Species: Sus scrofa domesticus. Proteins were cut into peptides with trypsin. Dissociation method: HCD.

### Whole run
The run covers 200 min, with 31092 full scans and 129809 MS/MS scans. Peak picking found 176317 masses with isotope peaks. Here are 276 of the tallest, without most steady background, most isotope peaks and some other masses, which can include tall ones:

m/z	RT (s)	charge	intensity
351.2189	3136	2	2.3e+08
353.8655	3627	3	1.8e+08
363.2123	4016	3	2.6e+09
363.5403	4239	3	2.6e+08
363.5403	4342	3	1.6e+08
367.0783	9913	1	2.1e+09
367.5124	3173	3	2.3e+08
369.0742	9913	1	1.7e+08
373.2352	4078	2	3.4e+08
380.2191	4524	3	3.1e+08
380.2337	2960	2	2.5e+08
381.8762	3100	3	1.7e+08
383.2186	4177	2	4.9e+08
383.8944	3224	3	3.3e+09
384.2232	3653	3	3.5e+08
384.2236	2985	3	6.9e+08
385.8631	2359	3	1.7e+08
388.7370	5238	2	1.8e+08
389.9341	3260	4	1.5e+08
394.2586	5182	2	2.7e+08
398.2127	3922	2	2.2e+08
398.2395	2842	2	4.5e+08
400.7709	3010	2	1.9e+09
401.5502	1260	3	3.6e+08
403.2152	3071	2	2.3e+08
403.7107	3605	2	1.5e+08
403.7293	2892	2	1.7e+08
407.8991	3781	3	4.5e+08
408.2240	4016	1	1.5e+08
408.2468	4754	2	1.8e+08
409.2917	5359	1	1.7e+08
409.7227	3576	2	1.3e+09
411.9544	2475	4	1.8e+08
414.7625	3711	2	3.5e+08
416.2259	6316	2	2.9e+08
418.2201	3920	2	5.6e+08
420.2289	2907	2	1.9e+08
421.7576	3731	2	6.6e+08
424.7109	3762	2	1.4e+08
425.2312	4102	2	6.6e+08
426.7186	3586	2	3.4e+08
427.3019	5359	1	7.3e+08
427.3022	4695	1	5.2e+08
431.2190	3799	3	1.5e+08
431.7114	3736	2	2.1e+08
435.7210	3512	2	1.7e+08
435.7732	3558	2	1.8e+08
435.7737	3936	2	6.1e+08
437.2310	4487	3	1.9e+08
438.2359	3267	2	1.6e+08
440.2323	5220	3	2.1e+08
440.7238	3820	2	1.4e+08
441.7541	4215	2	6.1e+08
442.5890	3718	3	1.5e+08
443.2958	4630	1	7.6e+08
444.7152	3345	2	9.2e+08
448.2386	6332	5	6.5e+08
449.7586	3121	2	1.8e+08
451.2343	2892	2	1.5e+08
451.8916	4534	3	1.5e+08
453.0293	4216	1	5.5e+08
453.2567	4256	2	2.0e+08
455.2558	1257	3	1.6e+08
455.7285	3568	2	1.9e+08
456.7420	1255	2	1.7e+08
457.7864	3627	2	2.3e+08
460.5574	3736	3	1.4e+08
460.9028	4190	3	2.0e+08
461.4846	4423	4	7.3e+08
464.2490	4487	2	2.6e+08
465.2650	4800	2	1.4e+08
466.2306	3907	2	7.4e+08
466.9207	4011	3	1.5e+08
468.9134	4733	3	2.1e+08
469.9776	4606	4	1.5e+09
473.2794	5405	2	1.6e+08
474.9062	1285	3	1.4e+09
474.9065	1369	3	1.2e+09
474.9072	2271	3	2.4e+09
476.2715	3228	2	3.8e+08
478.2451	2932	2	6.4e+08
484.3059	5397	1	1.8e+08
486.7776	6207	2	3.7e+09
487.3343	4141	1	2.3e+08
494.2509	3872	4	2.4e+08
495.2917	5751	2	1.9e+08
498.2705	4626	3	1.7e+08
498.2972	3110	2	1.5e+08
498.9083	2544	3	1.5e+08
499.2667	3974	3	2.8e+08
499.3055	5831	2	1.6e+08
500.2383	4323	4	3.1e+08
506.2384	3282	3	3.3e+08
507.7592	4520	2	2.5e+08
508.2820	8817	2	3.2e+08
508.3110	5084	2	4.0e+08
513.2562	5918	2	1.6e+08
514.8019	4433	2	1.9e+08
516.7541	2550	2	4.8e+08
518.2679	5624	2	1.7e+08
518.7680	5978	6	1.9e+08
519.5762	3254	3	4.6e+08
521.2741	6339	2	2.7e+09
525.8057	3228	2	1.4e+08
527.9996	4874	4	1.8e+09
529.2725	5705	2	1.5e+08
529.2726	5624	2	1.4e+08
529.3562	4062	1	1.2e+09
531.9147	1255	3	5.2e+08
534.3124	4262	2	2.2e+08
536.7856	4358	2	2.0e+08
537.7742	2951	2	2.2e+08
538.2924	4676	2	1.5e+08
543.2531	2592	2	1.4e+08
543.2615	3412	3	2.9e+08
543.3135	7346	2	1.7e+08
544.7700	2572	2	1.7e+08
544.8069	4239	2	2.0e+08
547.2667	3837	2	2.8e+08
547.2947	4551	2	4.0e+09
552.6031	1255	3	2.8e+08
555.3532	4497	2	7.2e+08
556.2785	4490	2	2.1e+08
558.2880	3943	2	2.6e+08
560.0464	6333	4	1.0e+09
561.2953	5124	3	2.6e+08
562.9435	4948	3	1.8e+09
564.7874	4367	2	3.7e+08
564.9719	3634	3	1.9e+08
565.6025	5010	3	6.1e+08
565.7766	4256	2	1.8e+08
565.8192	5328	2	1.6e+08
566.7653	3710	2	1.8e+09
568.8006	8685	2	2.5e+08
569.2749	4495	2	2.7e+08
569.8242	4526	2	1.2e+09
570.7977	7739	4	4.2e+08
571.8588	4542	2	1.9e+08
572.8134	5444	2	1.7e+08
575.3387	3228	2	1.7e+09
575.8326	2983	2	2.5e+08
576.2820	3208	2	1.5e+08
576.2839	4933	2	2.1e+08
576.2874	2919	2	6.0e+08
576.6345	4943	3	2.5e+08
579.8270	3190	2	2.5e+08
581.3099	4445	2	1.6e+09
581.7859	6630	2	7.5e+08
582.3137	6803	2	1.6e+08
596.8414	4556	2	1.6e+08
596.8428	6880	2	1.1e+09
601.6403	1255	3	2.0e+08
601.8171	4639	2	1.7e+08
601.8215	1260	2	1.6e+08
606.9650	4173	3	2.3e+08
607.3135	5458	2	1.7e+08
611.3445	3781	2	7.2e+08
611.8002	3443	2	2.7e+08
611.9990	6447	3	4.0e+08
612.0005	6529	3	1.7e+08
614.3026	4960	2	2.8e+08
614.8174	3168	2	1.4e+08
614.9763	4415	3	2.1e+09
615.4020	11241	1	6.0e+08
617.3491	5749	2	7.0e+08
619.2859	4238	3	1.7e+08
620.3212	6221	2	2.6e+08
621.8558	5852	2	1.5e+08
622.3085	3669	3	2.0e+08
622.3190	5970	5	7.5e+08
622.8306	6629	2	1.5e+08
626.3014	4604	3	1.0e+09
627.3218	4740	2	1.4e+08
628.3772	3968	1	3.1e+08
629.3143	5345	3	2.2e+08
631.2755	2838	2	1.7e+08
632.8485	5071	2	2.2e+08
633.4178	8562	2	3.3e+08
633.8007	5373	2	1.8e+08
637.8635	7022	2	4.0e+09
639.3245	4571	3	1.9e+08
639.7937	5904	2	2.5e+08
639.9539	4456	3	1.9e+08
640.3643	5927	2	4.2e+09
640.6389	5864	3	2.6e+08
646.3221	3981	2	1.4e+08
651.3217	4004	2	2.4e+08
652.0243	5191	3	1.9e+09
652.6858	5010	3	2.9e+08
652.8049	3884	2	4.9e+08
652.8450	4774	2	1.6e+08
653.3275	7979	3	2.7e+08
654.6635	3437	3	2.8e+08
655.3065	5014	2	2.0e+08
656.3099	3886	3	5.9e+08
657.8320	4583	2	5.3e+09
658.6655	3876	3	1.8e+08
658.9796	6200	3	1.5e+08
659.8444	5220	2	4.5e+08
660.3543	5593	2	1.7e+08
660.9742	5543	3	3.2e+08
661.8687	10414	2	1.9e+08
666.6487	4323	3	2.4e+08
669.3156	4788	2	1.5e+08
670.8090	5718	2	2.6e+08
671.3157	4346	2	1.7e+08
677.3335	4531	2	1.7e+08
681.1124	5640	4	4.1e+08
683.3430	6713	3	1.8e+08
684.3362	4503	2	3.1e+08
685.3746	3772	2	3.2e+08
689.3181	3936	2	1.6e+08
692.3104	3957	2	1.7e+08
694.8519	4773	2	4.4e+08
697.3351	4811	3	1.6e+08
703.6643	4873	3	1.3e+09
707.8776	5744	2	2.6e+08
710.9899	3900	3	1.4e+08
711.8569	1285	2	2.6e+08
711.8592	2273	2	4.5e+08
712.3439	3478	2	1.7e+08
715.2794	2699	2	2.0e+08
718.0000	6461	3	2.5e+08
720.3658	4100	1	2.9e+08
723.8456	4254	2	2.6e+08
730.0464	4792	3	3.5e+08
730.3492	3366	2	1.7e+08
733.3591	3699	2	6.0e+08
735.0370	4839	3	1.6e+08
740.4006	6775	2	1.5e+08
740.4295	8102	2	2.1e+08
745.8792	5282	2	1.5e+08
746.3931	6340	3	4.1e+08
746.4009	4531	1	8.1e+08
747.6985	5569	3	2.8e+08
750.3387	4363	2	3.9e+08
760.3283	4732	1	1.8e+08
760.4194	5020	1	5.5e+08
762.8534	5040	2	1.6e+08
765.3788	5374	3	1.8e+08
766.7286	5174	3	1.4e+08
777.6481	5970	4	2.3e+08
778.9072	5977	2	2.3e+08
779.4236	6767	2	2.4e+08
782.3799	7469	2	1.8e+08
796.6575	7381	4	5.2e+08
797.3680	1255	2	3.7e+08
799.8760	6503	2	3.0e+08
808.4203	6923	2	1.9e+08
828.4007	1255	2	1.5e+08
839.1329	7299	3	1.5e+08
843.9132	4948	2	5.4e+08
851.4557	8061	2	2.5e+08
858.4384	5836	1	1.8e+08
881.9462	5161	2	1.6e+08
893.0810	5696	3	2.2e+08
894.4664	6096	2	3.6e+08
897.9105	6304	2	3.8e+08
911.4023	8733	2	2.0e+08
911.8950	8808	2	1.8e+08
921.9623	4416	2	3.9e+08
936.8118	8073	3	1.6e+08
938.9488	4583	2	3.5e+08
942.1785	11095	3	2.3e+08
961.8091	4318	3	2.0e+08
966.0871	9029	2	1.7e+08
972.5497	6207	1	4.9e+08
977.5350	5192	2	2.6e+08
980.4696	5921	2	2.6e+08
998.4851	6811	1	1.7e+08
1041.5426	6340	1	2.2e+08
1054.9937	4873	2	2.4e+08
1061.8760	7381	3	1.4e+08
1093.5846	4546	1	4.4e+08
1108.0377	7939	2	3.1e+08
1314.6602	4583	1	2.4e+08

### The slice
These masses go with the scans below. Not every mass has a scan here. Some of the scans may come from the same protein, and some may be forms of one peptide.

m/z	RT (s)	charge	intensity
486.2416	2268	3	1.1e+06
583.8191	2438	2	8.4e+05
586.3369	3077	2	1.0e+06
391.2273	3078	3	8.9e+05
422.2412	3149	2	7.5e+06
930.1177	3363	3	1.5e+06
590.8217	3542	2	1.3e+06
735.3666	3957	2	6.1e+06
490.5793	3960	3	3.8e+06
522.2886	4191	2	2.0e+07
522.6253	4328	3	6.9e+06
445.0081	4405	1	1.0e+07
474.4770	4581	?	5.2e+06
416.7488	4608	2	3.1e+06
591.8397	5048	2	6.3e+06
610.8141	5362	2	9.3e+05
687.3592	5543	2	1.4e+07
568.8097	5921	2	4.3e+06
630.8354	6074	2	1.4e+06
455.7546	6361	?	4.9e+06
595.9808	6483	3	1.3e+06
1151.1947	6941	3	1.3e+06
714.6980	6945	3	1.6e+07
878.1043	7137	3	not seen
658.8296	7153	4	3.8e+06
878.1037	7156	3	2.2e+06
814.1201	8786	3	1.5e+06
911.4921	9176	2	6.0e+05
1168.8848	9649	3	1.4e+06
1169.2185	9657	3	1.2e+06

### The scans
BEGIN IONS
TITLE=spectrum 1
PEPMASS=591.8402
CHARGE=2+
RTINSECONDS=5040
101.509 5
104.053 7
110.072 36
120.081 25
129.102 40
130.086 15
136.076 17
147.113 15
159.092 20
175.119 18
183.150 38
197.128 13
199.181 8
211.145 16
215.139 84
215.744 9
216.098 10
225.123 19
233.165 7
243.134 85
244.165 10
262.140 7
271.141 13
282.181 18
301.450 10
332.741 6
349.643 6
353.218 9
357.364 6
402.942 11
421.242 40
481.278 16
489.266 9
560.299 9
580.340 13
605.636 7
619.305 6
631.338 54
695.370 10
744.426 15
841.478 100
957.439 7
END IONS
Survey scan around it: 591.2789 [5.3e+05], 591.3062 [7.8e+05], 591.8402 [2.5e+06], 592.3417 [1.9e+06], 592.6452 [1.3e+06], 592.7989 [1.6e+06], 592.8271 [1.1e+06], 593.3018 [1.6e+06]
Fragment ions: {"147.113": "y1 +K", "262.140": "y2 +D", "489.266": "y4 +QV", "560.299": "y5 +A", "631.338": "y6 +A", "744.426": "y7 +I", "841.478": "y8 +P", "421.242": "y8(2+)", "243.134": "b2 +EL", "129.102": "y1-H2O", "130.086": "y1-NH3", "225.123": "b2-H2O", "215.139": "a2", "183.150": "PI-CO internal", "197.128": "VP internal", "211.145": "PI internal", "271.141": "AAQ internal", "282.181": "PIA internal", "353.218": "PIAA internal", "481.278": "PIAAQ internal"}
Peptide: ELVPIAAQVDK (0.99)
Protein: Short-chain specific acyl-CoA dehydrogenase, mitochondrial (ACADS, P79273)

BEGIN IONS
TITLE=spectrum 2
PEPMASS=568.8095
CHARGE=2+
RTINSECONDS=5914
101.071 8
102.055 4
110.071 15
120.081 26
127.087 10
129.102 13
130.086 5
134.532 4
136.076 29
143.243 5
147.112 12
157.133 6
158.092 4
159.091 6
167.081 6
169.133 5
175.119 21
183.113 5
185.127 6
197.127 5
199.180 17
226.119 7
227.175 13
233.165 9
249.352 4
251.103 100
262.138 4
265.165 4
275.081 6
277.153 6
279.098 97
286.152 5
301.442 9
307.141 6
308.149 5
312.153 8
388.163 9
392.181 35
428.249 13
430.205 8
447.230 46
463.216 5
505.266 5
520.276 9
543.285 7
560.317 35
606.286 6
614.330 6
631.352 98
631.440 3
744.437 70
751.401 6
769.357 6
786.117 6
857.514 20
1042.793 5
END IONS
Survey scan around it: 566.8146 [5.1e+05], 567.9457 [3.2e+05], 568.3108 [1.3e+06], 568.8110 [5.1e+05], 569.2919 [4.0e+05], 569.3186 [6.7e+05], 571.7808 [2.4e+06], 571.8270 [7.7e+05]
Fragment ions: {"175.119": "y1 +R", "447.230": "y4 +GSQ", "560.317": "y5 +L", "631.352": "y6 +A", "744.437": "y7 +I", "857.514": "y8 +L", "279.098": "b2 +DY", "392.181": "b3 +L", "505.266": "b4 +I", "158.092": "y1-NH3", "286.152": "y2-NH3", "430.205": "y4-NH3", "543.285": "y5-NH3", "614.330": "y6-NH3", "251.103": "a2", "157.133": "IA-CO internal", "185.127": "IA internal", "199.180": "LI-CO internal", "227.175": "LI internal", "277.153": "YL internal", "101.071": "immonium Q", "136.076": "immonium Y"}
Peptide: DYLIALGSQR via the M+1 peak (0.99)
Protein: Pyridoxal kinase (PDXK, O46560)

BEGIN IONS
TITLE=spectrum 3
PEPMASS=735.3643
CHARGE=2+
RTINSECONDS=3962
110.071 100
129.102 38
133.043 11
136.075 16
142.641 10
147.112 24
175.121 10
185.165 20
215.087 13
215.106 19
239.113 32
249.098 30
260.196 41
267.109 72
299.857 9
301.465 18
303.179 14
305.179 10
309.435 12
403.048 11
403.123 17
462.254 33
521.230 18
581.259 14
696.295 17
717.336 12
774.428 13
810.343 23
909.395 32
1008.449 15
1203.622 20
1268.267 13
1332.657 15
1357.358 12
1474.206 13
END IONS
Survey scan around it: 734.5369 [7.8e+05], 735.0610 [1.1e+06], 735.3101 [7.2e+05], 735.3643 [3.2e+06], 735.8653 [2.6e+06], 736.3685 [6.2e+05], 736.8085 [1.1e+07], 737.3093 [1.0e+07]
Fragment ions: {"147.112": "y1 +K", "260.196": "y2 +L", "462.254": "y4 +SD", "774.428": "y7 +NVV", "1203.622": "y11", "1332.657": "y12 +E", "267.109": "b2 +HE", "581.259": "b5 +SQV", "696.295": "b6 +D", "810.343": "b7 +N", "909.395": "b8 +V", "129.102": "y1-H2O", "249.098": "b2-H2O", "239.113": "a2", "110.071": "immonium H"}
Peptide: HESQVDNVVSDLK (0.99)
Protein: Receptor expression-enhancing protein (A0A4X1U2A9)

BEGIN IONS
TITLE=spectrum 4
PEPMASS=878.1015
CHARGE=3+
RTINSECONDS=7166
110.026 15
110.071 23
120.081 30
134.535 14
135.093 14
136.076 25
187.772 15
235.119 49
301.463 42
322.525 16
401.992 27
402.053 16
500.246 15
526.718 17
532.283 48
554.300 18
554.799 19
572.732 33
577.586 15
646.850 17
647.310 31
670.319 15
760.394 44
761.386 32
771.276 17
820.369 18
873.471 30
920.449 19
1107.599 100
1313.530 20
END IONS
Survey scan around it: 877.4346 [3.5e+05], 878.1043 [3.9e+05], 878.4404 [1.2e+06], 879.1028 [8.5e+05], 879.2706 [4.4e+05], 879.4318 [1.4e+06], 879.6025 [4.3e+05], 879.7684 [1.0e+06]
Fragment ions: {"532.283": "y6", "647.310": "y7 +D", "760.394": "y8 +L", "873.471": "y9 +I", "1107.599": "y11 +PH", "554.300": "y11(2+)", "771.276": "b6", "110.071": "immonium H", "554.799": "y11(2+) iso1"}
Peptide: SC[+57.0215]EEHQLC[+57.0215]VVAVLPHILDTGAAGR (0.90)
Protein: Protein disulfide-isomerase A6 (A0A8D0PGB8)

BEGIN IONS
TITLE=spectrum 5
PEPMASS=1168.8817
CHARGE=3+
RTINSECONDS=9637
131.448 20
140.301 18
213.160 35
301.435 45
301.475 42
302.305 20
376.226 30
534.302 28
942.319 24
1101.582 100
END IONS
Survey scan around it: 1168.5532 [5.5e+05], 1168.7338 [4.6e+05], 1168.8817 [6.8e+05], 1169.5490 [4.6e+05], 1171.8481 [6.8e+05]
Fragment ions: {"534.302": "y4", "1101.582": "y9", "213.160": "b2 +LV", "376.226": "b3 +Y"}
Peptide: LVYVC[+57.0215]DPVMGDKWDGEGSMYVPEDLLPVYR via the M+2 peak (0.60)
Protein: Pyridoxal kinase (PDXK, O46560), if the peptide is right

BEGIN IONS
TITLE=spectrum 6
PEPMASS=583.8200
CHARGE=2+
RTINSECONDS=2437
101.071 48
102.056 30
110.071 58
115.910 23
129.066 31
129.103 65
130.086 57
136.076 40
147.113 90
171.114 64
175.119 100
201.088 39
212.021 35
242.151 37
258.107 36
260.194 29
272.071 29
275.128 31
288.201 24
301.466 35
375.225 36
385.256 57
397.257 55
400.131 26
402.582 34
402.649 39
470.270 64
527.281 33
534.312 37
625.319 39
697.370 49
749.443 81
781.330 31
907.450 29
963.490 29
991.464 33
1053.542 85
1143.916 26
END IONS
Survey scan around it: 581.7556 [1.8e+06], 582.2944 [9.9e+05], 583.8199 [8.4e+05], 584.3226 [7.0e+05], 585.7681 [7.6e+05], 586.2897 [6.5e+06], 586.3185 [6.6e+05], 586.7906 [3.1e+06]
Fragment ions: {"147.113": "y1 +K", "260.194": "y2 +L", "397.257": "y3 +H", "534.312": "y4 +H", "697.370": "y5 +Y", "1053.542": "y9", "527.281": "y9(2+)", "171.114": "b2 +IG", "242.151": "b3 +A", "470.270": "b5 +EV", "907.450": "b8 +YHH", "129.103": "y1-H2O", "130.086": "y1-NH3", "101.071": "GA-CO internal", "129.066": "GA internal", "201.088": "AE internal", "275.128": "HH internal", "102.056": "immonium E", "110.071": "immonium H", "136.076": "immonium Y"}
Peptide: IGAEVYHHLK (0.99)
Protein: Beta-enolase (ENO3, Q1KYT0)

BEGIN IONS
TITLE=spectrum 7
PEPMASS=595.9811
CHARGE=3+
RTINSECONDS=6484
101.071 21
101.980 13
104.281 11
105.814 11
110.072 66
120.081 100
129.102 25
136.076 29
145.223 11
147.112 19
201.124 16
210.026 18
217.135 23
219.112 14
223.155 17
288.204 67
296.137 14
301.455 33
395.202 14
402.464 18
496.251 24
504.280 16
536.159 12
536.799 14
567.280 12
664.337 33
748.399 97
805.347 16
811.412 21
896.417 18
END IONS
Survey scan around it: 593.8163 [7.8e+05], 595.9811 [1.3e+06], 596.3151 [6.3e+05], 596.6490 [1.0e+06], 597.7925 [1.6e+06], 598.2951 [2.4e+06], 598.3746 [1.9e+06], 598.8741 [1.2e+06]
Fragment ions: {"288.204": "y2 +LR", "504.280": "y4 +TD", "748.399": "y6 +PF", "296.137": "b3 +SAH", "395.202": "b4 +V", "496.251": "b5 +T", "664.337": "b7 +PA", "811.412": "b8 +F", "201.124": "VT internal", "219.112": "AF internal", "101.071": "immonium Q", "110.072": "immonium H", "120.081": "immonium F"}
Peptide: SAHVTPAFQVPFTDLR (0.99)
Protein: Apolipoprotein B (APOB, A0A8D1DBA1)

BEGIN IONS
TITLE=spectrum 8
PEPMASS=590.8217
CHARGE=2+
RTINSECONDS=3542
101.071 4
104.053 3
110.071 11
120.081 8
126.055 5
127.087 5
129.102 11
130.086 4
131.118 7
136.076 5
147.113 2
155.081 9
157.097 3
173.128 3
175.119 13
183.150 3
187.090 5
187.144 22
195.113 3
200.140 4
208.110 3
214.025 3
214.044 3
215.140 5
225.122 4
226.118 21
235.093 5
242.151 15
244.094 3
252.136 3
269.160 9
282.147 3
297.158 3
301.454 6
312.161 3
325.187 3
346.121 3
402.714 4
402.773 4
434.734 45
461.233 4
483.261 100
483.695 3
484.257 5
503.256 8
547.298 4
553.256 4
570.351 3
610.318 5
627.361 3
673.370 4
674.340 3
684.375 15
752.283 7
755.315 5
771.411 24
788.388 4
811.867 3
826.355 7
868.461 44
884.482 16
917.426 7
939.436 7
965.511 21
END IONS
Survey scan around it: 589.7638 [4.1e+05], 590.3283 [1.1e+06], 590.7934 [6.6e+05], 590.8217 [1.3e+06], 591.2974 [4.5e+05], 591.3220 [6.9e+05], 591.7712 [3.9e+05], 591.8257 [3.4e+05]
Fragment ions: {"147.113": "y1 +K", "461.233": "y4 +ADQ", "674.340": "y6 +NV", "884.482": "y8 +PL", "155.081": "b2 +GP", "226.118": "b3 +A", "297.158": "b4 +A", "129.102": "y1-H2O", "130.086": "y1-NH3", "208.110": "b3-H2O", "127.087": "a2", "269.160": "a4", "101.071": "immonium Q"}
Peptide: GPAAPLNVADQK (0.90)
Protein: Solute carrier family 12 member 2 (SLC12A2, A0A8D1UYF1)

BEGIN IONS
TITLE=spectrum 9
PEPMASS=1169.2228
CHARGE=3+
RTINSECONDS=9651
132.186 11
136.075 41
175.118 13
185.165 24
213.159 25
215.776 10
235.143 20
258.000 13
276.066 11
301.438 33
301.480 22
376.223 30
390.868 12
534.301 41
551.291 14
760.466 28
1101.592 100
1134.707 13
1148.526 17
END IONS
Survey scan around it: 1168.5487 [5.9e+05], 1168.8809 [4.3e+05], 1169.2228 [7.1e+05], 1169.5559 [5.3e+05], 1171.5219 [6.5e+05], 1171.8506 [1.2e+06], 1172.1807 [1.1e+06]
Fragment ions: {"175.118": "y1 +R", "534.301": "y4 +PVY", "760.466": "y6 +LL", "1101.592": "y9 +PED", "551.291": "y9(2+)", "213.159": "b2 +LV", "376.223": "b3 +Y", "185.165": "a2", "276.066": "C[+57.0215]D internal", "136.075": "immonium Y"}
Peptide: LVYVC[+57.0215]DPVMGDKWDGEGSMYVPEDLLPVYR via the M+3 peak (0.60)
Protein: Pyridoxal kinase (PDXK, O46560), if the peptide is right

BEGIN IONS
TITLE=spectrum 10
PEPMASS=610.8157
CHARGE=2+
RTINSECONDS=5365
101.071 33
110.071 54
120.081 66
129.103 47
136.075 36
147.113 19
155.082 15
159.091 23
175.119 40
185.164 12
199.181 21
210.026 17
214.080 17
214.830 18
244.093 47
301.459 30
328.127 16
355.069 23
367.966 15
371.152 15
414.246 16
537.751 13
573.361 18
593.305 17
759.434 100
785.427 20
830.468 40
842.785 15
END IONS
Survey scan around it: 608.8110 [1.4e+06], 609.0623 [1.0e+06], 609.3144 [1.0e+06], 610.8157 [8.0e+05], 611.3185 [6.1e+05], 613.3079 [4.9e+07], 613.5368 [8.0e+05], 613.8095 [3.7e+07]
Fragment ions: {"175.119": "y1 +R", "573.361": "y5", "759.434": "y7 +GE", "830.468": "y8 +A", "244.093": "b2 +EN", "120.081": "immonium F"}
Peptide: ENFAGEATLLR (0.90)
Protein: Apolipoprotein B (APOB, A0A8D1DBA1)

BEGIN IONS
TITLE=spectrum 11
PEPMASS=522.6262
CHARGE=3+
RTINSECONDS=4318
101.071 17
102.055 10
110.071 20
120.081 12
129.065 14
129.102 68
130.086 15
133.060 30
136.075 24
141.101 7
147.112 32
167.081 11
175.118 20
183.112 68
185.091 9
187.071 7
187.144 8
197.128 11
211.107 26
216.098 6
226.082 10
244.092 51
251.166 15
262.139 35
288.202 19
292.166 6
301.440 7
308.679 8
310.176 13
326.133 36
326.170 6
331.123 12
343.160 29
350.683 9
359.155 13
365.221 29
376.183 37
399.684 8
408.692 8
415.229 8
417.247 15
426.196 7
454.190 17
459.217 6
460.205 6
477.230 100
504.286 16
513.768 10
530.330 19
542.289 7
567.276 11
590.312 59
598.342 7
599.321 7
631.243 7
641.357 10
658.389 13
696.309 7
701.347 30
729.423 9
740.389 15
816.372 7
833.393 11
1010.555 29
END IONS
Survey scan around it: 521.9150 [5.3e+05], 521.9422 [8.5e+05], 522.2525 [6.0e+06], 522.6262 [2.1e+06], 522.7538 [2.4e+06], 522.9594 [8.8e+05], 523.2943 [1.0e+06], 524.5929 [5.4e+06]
Fragment ions: {"175.118": "y1 +R", "288.202": "y2 +L", "417.247": "y3 +E", "530.330": "y4 +L", "658.389": "y5 +Q", "729.423": "y6 +A", "365.221": "y6(2+)", "1010.555": "y9 +PSP", "129.065": "b2 +AG", "740.389": "b8", "641.357": "y5-NH3", "101.071": "a2", "102.055": "immonium E"}
Peptide: AGEGLKPSPAQLELR (0.99)
Protein: Pyridoxal kinase (PDXK, O46560)

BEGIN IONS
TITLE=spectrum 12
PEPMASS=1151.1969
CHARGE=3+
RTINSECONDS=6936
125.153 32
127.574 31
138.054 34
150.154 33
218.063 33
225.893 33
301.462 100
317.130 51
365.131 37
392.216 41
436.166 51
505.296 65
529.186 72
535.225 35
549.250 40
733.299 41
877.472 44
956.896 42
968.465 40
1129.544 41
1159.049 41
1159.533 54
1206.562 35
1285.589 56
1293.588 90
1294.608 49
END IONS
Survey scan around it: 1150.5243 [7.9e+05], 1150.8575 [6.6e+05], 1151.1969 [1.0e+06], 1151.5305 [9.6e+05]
Fragment ions: {"392.216": "y4", "505.296": "y5 +L", "877.472": "y8 +SWV", "1129.544": "y10 +HD", "1159.049": "y24(2+)", "1293.588": "y27(2+) +PGN[+0.9840]", "317.130": "b3 +VGC[+57.0215]", "535.225": "b5 +FA", "436.166": "GC[+57.0215]FA internal", "529.186": "PGN[+0.9840]GSD internal"}
Peptide: VGC[+57.0215]FALSEPGN[+0.9840]GSDAGAAATTAQADHDSWVLSGTK via the M+2 peak (0.50); alternatively VGC[+57.0215]FALSEPGNGSDAGAAATTAQADHDSWVLSGTK via the M+3 peak (0.05)
The extra dalton could be deamidation or an isotope peak.
Protein: Short-chain specific acyl-CoA dehydrogenase, mitochondrial (ACADS, P79273), if the peptide is right

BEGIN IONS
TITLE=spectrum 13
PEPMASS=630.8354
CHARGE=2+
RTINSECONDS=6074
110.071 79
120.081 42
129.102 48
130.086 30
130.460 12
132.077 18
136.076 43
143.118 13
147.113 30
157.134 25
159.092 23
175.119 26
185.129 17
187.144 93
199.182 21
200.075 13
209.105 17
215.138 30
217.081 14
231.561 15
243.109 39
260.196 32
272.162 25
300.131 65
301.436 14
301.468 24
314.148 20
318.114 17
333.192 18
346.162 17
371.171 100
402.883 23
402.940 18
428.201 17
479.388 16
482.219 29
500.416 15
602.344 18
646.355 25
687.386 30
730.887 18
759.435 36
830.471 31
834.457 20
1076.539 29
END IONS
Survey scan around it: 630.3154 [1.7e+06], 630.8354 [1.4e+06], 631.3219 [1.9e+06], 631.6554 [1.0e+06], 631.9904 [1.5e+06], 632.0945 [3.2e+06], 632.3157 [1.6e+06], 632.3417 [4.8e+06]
Fragment ions: {"175.119": "y1 +R", "333.192": "y3 +SA", "646.355": "y6 +ALE", "759.435": "y7 +L", "830.471": "y8 +A", "1076.539": "y10 +DM", "185.129": "b2 +LA", "157.134": "a2", "272.162": "a3"}
Peptide: LADMALALESAR (0.85)
Protein: Short-chain specific acyl-CoA dehydrogenase, mitochondrial (ACADS, P79273)

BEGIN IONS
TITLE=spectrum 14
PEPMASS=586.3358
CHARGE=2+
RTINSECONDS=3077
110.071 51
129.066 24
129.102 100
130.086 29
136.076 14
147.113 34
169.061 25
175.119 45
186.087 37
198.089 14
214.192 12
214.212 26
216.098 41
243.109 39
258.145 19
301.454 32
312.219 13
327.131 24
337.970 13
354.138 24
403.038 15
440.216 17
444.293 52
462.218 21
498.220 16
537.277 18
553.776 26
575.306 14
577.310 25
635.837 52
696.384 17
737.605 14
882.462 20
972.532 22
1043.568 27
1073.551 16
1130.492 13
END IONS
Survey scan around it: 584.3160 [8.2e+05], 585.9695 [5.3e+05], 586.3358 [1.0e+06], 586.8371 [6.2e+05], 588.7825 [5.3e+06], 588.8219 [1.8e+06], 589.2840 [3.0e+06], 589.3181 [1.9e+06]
Fragment ions: {"147.113": "y1 +K", "462.218": "y4 +GEE", "575.306": "y5 +L", "972.532": "y9", "1043.568": "y10 +A", "129.102": "y1-H2O", "130.086": "y1-NH3", "258.145": "y2-H2O"}
Peptide: KAAVNLLGEEK (0.99)
Protein: Receptor expression-enhancing protein (A0A4X1U2A9)

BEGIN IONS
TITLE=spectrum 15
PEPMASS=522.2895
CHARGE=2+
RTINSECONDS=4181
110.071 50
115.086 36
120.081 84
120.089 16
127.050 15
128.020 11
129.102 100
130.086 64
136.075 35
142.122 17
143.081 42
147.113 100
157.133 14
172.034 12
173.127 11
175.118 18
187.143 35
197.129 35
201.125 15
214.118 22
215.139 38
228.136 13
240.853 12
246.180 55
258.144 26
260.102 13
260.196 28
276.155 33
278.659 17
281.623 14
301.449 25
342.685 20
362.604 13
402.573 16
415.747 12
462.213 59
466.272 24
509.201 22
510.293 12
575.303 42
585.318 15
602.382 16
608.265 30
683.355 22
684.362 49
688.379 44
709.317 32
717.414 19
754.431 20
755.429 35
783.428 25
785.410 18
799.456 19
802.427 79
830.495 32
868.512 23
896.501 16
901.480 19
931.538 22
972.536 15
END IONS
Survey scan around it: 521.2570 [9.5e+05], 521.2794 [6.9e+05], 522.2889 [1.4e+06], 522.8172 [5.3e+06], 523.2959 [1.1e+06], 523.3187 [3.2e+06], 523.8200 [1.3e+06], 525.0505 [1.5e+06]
Compared with scan 14, this peptide measures about 128.09 Da lighter. Shared peaks include scan 14's y1, y4, y5 and y9.
Fragment ions: {"147.113": "y1 +K", "276.155": "y2 +E", "462.213": "y4 +GE", "575.303": "y5 +L", "688.379": "y6 +L", "802.427": "y7 +N", "972.536": "y9 +AV", "143.081": "b2 +AA", "129.102": "y1-H2O", "130.086": "y1-NH3", "258.144": "y2-H2O", "785.410": "y7-NH3", "115.086": "a2"}
Peptide: AAVNLLGEEK (0.99)
Protein: Receptor expression-enhancing protein (A0A4X1U2A9)

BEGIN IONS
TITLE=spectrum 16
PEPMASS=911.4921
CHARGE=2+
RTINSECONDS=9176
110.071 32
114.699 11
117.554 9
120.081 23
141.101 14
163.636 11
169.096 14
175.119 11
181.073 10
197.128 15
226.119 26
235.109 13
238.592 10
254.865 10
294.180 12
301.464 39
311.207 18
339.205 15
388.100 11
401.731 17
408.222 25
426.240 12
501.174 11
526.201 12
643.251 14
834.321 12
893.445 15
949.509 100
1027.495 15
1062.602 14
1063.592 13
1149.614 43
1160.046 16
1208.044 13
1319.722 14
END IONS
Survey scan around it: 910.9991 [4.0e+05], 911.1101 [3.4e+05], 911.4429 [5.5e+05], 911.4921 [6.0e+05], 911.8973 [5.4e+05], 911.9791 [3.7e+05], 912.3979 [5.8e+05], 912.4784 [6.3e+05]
Fragment ions: {"175.119": "y1 +R", "949.509": "y9", "1062.602": "y10 +L", "1149.614": "y11 +S", "1319.722": "y13 +GI", "235.109": "b2 +FS", "226.119": "PAG internal", "339.205": "PAGI internal", "120.081": "immonium F"}
Peptide: FSVPAGISLPSFGTLTAR via the M+1 peak (0.90)
Protein: Apolipoprotein B (APOB, A0A8D1DBA1)

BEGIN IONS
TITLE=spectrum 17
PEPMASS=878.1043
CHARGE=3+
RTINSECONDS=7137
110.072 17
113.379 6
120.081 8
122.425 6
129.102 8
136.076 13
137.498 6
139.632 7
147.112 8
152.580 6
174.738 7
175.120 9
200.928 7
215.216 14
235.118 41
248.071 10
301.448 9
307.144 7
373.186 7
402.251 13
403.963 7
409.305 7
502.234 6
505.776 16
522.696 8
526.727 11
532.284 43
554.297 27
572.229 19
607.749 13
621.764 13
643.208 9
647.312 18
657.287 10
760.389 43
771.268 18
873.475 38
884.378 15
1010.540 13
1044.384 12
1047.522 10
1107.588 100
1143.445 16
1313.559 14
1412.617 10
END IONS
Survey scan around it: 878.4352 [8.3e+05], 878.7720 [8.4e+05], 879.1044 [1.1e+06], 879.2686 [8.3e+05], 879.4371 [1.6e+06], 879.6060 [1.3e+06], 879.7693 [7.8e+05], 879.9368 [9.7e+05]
The same precursor as scan 4 and at about the same time. Recurring here: scan 4's b6, y6, y7, y8, y9, y11 and y11(2+).
Fragment ions: {"175.120": "y1 +R", "532.284": "y6", "647.312": "y7 +D", "760.389": "y8 +L", "873.475": "y9 +I", "1010.540": "y10 +H", "505.776": "y10(2+)", "1107.588": "y11 +P", "554.297": "y11(2+)", "248.071": "b2 +SC[+57.0215]", "643.208": "b5 +EEH", "771.268": "b6 +Q", "1044.384": "b8 +LC[+57.0215]", "522.696": "b8(2+)", "1143.445": "b9 +V", "572.229": "b9(2+)", "621.764": "b10(2+) +V", "1313.559": "b11 +A", "657.287": "b11(2+)", "1412.617": "b12 +V", "235.118": "PH internal", "373.186": "LC[+57.0215]V internal", "110.072": "immonium H"}
Peptide: SC[+57.0215]EEHQLC[+57.0215]VVAVLPHILDTGAAGR (0.99)
Protein: Protein disulfide-isomerase A6 (A0A8D0PGB8)

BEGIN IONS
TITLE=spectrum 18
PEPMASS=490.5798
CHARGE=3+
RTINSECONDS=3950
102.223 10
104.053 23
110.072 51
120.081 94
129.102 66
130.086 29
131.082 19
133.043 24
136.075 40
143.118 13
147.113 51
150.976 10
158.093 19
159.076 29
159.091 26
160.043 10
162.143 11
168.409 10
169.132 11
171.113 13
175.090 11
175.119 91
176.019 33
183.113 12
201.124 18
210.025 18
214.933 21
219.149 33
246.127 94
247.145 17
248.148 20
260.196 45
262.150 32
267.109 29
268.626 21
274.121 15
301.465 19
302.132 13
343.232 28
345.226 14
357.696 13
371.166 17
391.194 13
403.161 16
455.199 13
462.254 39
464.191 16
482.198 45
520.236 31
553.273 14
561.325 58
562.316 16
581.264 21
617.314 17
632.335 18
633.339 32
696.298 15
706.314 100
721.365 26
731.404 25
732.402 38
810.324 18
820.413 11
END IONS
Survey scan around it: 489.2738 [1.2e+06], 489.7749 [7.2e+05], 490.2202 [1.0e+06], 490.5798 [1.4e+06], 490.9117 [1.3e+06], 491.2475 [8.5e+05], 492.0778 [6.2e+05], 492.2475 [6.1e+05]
The same neutral mass as scan 3, at another charge and at about the same time. The peaks in common include that scan's b2, b5, b6, y1, y2 and y4.
Fragment ions: {"147.113": "y1 +K", "260.196": "y2 +L", "462.254": "y4 +SD", "561.325": "y5 +V", "267.109": "b2 +HE", "482.198": "b4 +SQ", "581.264": "b5 +V", "696.298": "b6 +D", "810.324": "b7 +N", "455.199": "b8(2+) +V", "129.102": "y1-H2O", "130.086": "y1-NH3", "464.191": "b4-H2O", "553.273": "a5", "302.132": "VSD internal", "110.072": "immonium H"}
Peptide: HESQVDNVVSDLK (0.99)
Protein: Receptor expression-enhancing protein (A0A4X1U2A9)

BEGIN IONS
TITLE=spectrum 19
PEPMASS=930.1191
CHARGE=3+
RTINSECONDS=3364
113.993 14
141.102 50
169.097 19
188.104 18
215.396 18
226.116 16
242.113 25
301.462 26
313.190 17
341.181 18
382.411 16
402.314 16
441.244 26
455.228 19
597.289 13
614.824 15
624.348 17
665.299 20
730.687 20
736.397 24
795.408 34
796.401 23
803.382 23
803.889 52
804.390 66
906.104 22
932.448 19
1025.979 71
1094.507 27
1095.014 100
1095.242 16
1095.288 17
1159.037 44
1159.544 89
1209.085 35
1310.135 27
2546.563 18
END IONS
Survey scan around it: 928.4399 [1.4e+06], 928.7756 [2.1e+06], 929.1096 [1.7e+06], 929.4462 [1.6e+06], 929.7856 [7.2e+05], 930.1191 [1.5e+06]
Fragment ions: {"624.348": "y6", "795.408": "y9 +GGG", "1025.979": "y24(2+)", "169.097": "b2 +AP", "736.397": "b7", "141.102": "a2", "242.113": "PSG internal"}
Peptide: APPQTQLPSGASSGTGSASATHGGGPPPGTR via the M+2 peak (0.60)
Protein: Large proline-rich protein BAG6 (BAG6, A5D9M6), if the peptide is right

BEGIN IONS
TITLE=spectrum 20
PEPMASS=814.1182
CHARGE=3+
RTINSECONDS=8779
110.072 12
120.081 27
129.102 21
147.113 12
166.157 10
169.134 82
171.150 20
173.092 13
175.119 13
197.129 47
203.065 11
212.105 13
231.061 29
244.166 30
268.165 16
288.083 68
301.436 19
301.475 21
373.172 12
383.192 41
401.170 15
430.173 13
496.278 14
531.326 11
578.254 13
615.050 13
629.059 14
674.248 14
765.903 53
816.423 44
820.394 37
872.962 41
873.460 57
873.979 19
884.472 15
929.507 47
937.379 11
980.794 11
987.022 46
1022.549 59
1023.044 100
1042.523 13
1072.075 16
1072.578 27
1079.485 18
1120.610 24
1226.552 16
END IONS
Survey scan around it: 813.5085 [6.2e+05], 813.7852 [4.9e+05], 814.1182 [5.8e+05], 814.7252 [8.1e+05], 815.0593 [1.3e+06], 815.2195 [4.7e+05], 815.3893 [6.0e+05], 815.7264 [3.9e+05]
Fragment ions: {"175.119": "y1 +R", "765.903": "y13(2+)", "816.423": "y14(2+) +T", "872.962": "y15(2+) +I", "929.507": "y16(2+) +I", "987.022": "y17(2+) +D", "1022.549": "y18(2+) +A", "1072.075": "y19(2+) +V", "1120.610": "y20(2+) +P", "171.150": "a2", "268.165": "PVA internal", "383.192": "PVAD internal", "496.278": "PVADI internal", "120.081": "immonium F", "873.460": "y15(2+) iso1", "1023.044": "y18(2+) iso1", "1072.578": "y19(2+) iso1"}
Peptide: VVPVADIITPNQFEAELLTGRR via the M+2 peak (0.90)
Protein: Pyridoxal kinase (PDXK, O46560)

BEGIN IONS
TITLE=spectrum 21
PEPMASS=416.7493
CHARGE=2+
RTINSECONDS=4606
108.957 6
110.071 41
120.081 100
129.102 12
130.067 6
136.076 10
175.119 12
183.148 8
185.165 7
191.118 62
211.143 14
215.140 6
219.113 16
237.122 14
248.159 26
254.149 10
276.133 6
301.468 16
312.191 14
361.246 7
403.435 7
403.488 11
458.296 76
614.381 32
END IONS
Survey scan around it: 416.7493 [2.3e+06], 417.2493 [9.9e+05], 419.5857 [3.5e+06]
Fragment ions: {"248.159": "y2 +TK", "361.246": "y3 +L", "458.296": "y4 +P", "614.381": "y6 +GV", "219.113": "b2 +AF", "276.133": "b3 +G", "129.102": "y1-H2O", "191.118": "a2", "183.148": "PL-CO internal", "211.143": "PL internal", "215.140": "LT internal", "254.149": "GVP internal", "312.191": "PLT internal", "120.081": "immonium F"}
Peptide: AFGVPLTK (0.99)
Protein: Short-chain specific acyl-CoA dehydrogenase, mitochondrial (ACADS, P79273)

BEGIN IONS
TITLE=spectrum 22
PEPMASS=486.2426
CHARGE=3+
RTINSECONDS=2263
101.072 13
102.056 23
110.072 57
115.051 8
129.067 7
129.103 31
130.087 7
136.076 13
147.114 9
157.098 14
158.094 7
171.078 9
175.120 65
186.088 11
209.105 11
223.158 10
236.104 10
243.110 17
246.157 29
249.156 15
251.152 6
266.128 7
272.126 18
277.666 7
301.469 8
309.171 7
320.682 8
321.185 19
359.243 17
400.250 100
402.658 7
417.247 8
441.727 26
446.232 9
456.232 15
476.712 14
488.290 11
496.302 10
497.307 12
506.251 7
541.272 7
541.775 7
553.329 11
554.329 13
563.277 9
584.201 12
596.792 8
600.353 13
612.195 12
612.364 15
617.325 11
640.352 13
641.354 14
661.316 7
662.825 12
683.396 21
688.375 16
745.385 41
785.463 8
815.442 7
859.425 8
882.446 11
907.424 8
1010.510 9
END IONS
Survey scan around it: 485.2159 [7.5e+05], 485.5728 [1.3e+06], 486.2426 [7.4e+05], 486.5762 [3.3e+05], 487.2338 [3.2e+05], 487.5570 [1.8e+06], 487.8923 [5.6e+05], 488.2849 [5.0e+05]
Fragment ions: {"147.114": "y1 +K", "488.290": "y6", "617.325": "y7 +E", "309.171": "y7(2+)", "745.385": "y9 +AG", "882.446": "y10 +H", "441.727": "y10(2+)", "209.105": "b5(2+)", "563.277": "b13(2+)", "129.103": "y1-H2O", "130.087": "y1-NH3", "476.712": "b11-NH3(2+)", "186.088": "GAG internal", "102.056": "immonium E", "110.072": "immonium H"}
Peptide: SSGKGTGHAGEGVGAGK (0.90)
Protein: CD300 molecule like family member g (CD300LG, A0A5G2QZP2)

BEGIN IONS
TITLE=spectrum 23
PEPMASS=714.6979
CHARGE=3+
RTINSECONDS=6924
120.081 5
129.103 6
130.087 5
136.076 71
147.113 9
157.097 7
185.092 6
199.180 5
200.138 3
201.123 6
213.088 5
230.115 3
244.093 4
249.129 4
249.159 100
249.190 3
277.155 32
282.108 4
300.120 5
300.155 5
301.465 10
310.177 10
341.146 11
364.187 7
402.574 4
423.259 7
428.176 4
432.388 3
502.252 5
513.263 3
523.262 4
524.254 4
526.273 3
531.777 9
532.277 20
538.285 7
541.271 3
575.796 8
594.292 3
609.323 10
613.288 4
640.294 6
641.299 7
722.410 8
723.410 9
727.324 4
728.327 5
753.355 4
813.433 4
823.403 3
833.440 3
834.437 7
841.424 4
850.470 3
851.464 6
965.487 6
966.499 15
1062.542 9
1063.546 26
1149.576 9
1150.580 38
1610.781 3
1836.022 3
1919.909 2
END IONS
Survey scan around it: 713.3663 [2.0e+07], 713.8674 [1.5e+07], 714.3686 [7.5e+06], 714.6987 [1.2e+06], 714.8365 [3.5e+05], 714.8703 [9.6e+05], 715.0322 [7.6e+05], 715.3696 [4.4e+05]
Fragment ions: {"147.113": "y1 +K", "310.177": "y2 +Y", "423.259": "y3 +L", "609.323": "y5 +GE", "722.410": "y6 +L", "185.092": "b2 +SP", "300.120": "b3 +D", "129.103": "y1-H2O", "130.087": "y1-NH3", "282.108": "b3-H2O", "157.097": "a2", "300.155": "LGE internal", "136.076": "immonium Y"}
Peptide: SPDDPSRHITGEKLGELYK (0.90)
Protein: Beta-enolase (ENO3, Q1KYT0)
Likely interfering peptide: YISPDQLADLYK (2+), giving b2 277.155, b3 364.187, y4 538.285, y7 850.470, y9 1062.542, y10 1149.576

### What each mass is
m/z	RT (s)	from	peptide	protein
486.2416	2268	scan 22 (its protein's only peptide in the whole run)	SSGKGTGHAGEGVGAGK	CD300LG (rests on one peptide)
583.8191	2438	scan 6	IGAEVYHHLK	ENO3
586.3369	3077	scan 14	KAAVNLLGEEK	Receptor expression-enhancing protein (A0A4X1U2A9)
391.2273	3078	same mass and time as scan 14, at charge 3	KAAVNLLGEEK	Receptor expression-enhancing protein (A0A4X1U2A9)
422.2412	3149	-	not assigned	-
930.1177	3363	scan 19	APPQTQLPSGASSGTGSASATHGGGPPPGTR via the M+2 peak (uncertain)	BAG6, if the peptide is right
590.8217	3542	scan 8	GPAAPLNVADQK	SLC12A2
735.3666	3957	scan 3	HESQVDNVVSDLK	Receptor expression-enhancing protein (A0A4X1U2A9)
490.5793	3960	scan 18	HESQVDNVVSDLK	Receptor expression-enhancing protein (A0A4X1U2A9)
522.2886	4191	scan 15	AAVNLLGEEK	Receptor expression-enhancing protein (A0A4X1U2A9)
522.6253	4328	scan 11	AGEGLKPSPAQLELR	PDXK
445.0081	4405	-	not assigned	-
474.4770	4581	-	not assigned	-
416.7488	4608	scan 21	AFGVPLTK	ACADS
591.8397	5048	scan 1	ELVPIAAQVDK	ACADS
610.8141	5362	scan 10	ENFAGEATLLR	APOB
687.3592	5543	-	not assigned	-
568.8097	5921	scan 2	DYLIALGSQR via the M+1 peak	PDXK
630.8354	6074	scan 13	LADMALALESAR	ACADS
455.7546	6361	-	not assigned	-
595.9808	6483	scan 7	SAHVTPAFQVPFTDLR	APOB
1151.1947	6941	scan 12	VGC[+57.0215]FALSEPGN[+0.9840]GSDAGAAATTAQADHDSWVLSGTK via the M+2 peak (only a guess)	ACADS, if the peptide is right
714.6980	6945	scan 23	SPDDPSRHITGEKLGELYK	ENO3
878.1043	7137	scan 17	SC[+57.0215]EEHQLC[+57.0215]VVAVLPHILDTGAAGR	Protein disulfide-isomerase A6 (A0A8D0PGB8)
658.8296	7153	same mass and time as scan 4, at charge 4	SC[+57.0215]EEHQLC[+57.0215]VVAVLPHILDTGAAGR	Protein disulfide-isomerase A6 (A0A8D0PGB8)
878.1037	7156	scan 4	SC[+57.0215]EEHQLC[+57.0215]VVAVLPHILDTGAAGR	Protein disulfide-isomerase A6 (A0A8D0PGB8)
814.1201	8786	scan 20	VVPVADIITPNQFEAELLTGRR via the M+2 peak	PDXK
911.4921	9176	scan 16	FSVPAGISLPSFGTLTAR via the M+1 peak	APOB
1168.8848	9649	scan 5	LVYVC[+57.0215]DPVMGDKWDGEGSMYVPEDLLPVYR via the M+2 peak (uncertain)	PDXK, if the peptide is right
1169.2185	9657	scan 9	LVYVC[+57.0215]DPVMGDKWDGEGSMYVPEDLLPVYR via the M+3 peak (uncertain)	PDXK, if the peptide is right

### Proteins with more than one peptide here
- Scans 1, 13 and 21: 3 peptides of Short-chain specific acyl-CoA dehydrogenase, mitochondrial (ACADS, P79273). These scans cover residues 52-62, 299-306 and 314-325 of its 413 residues. Scan 12 may belong here too.
- Scans 2, 11 and 20: 3 peptides of Pyridoxal kinase (PDXK, O46560). These scans cover residues 150-171, 207-216 and 288-302 of its 322 residues. Scans 5 and 9 may belong here too.
- Scans 3, 14, 15 and 18: 3 peptides of Receptor expression-enhancing protein (A0A4X1U2A9). These scans cover residues 148-160 and 176-186 of its 189 residues.
- Scans 6 and 23: 2 peptides of Beta-enolase (ENO3, Q1KYT0). These scans cover residues 184-193 and 263-281 of its 434 residues.
- Scans 7, 10 and 16: 3 peptides of Apolipoprotein B (APOB, A0A8D1DBA1). These scans cover residues 3547-3557, 3741-3756 and 3868-3885 of its 4574 residues.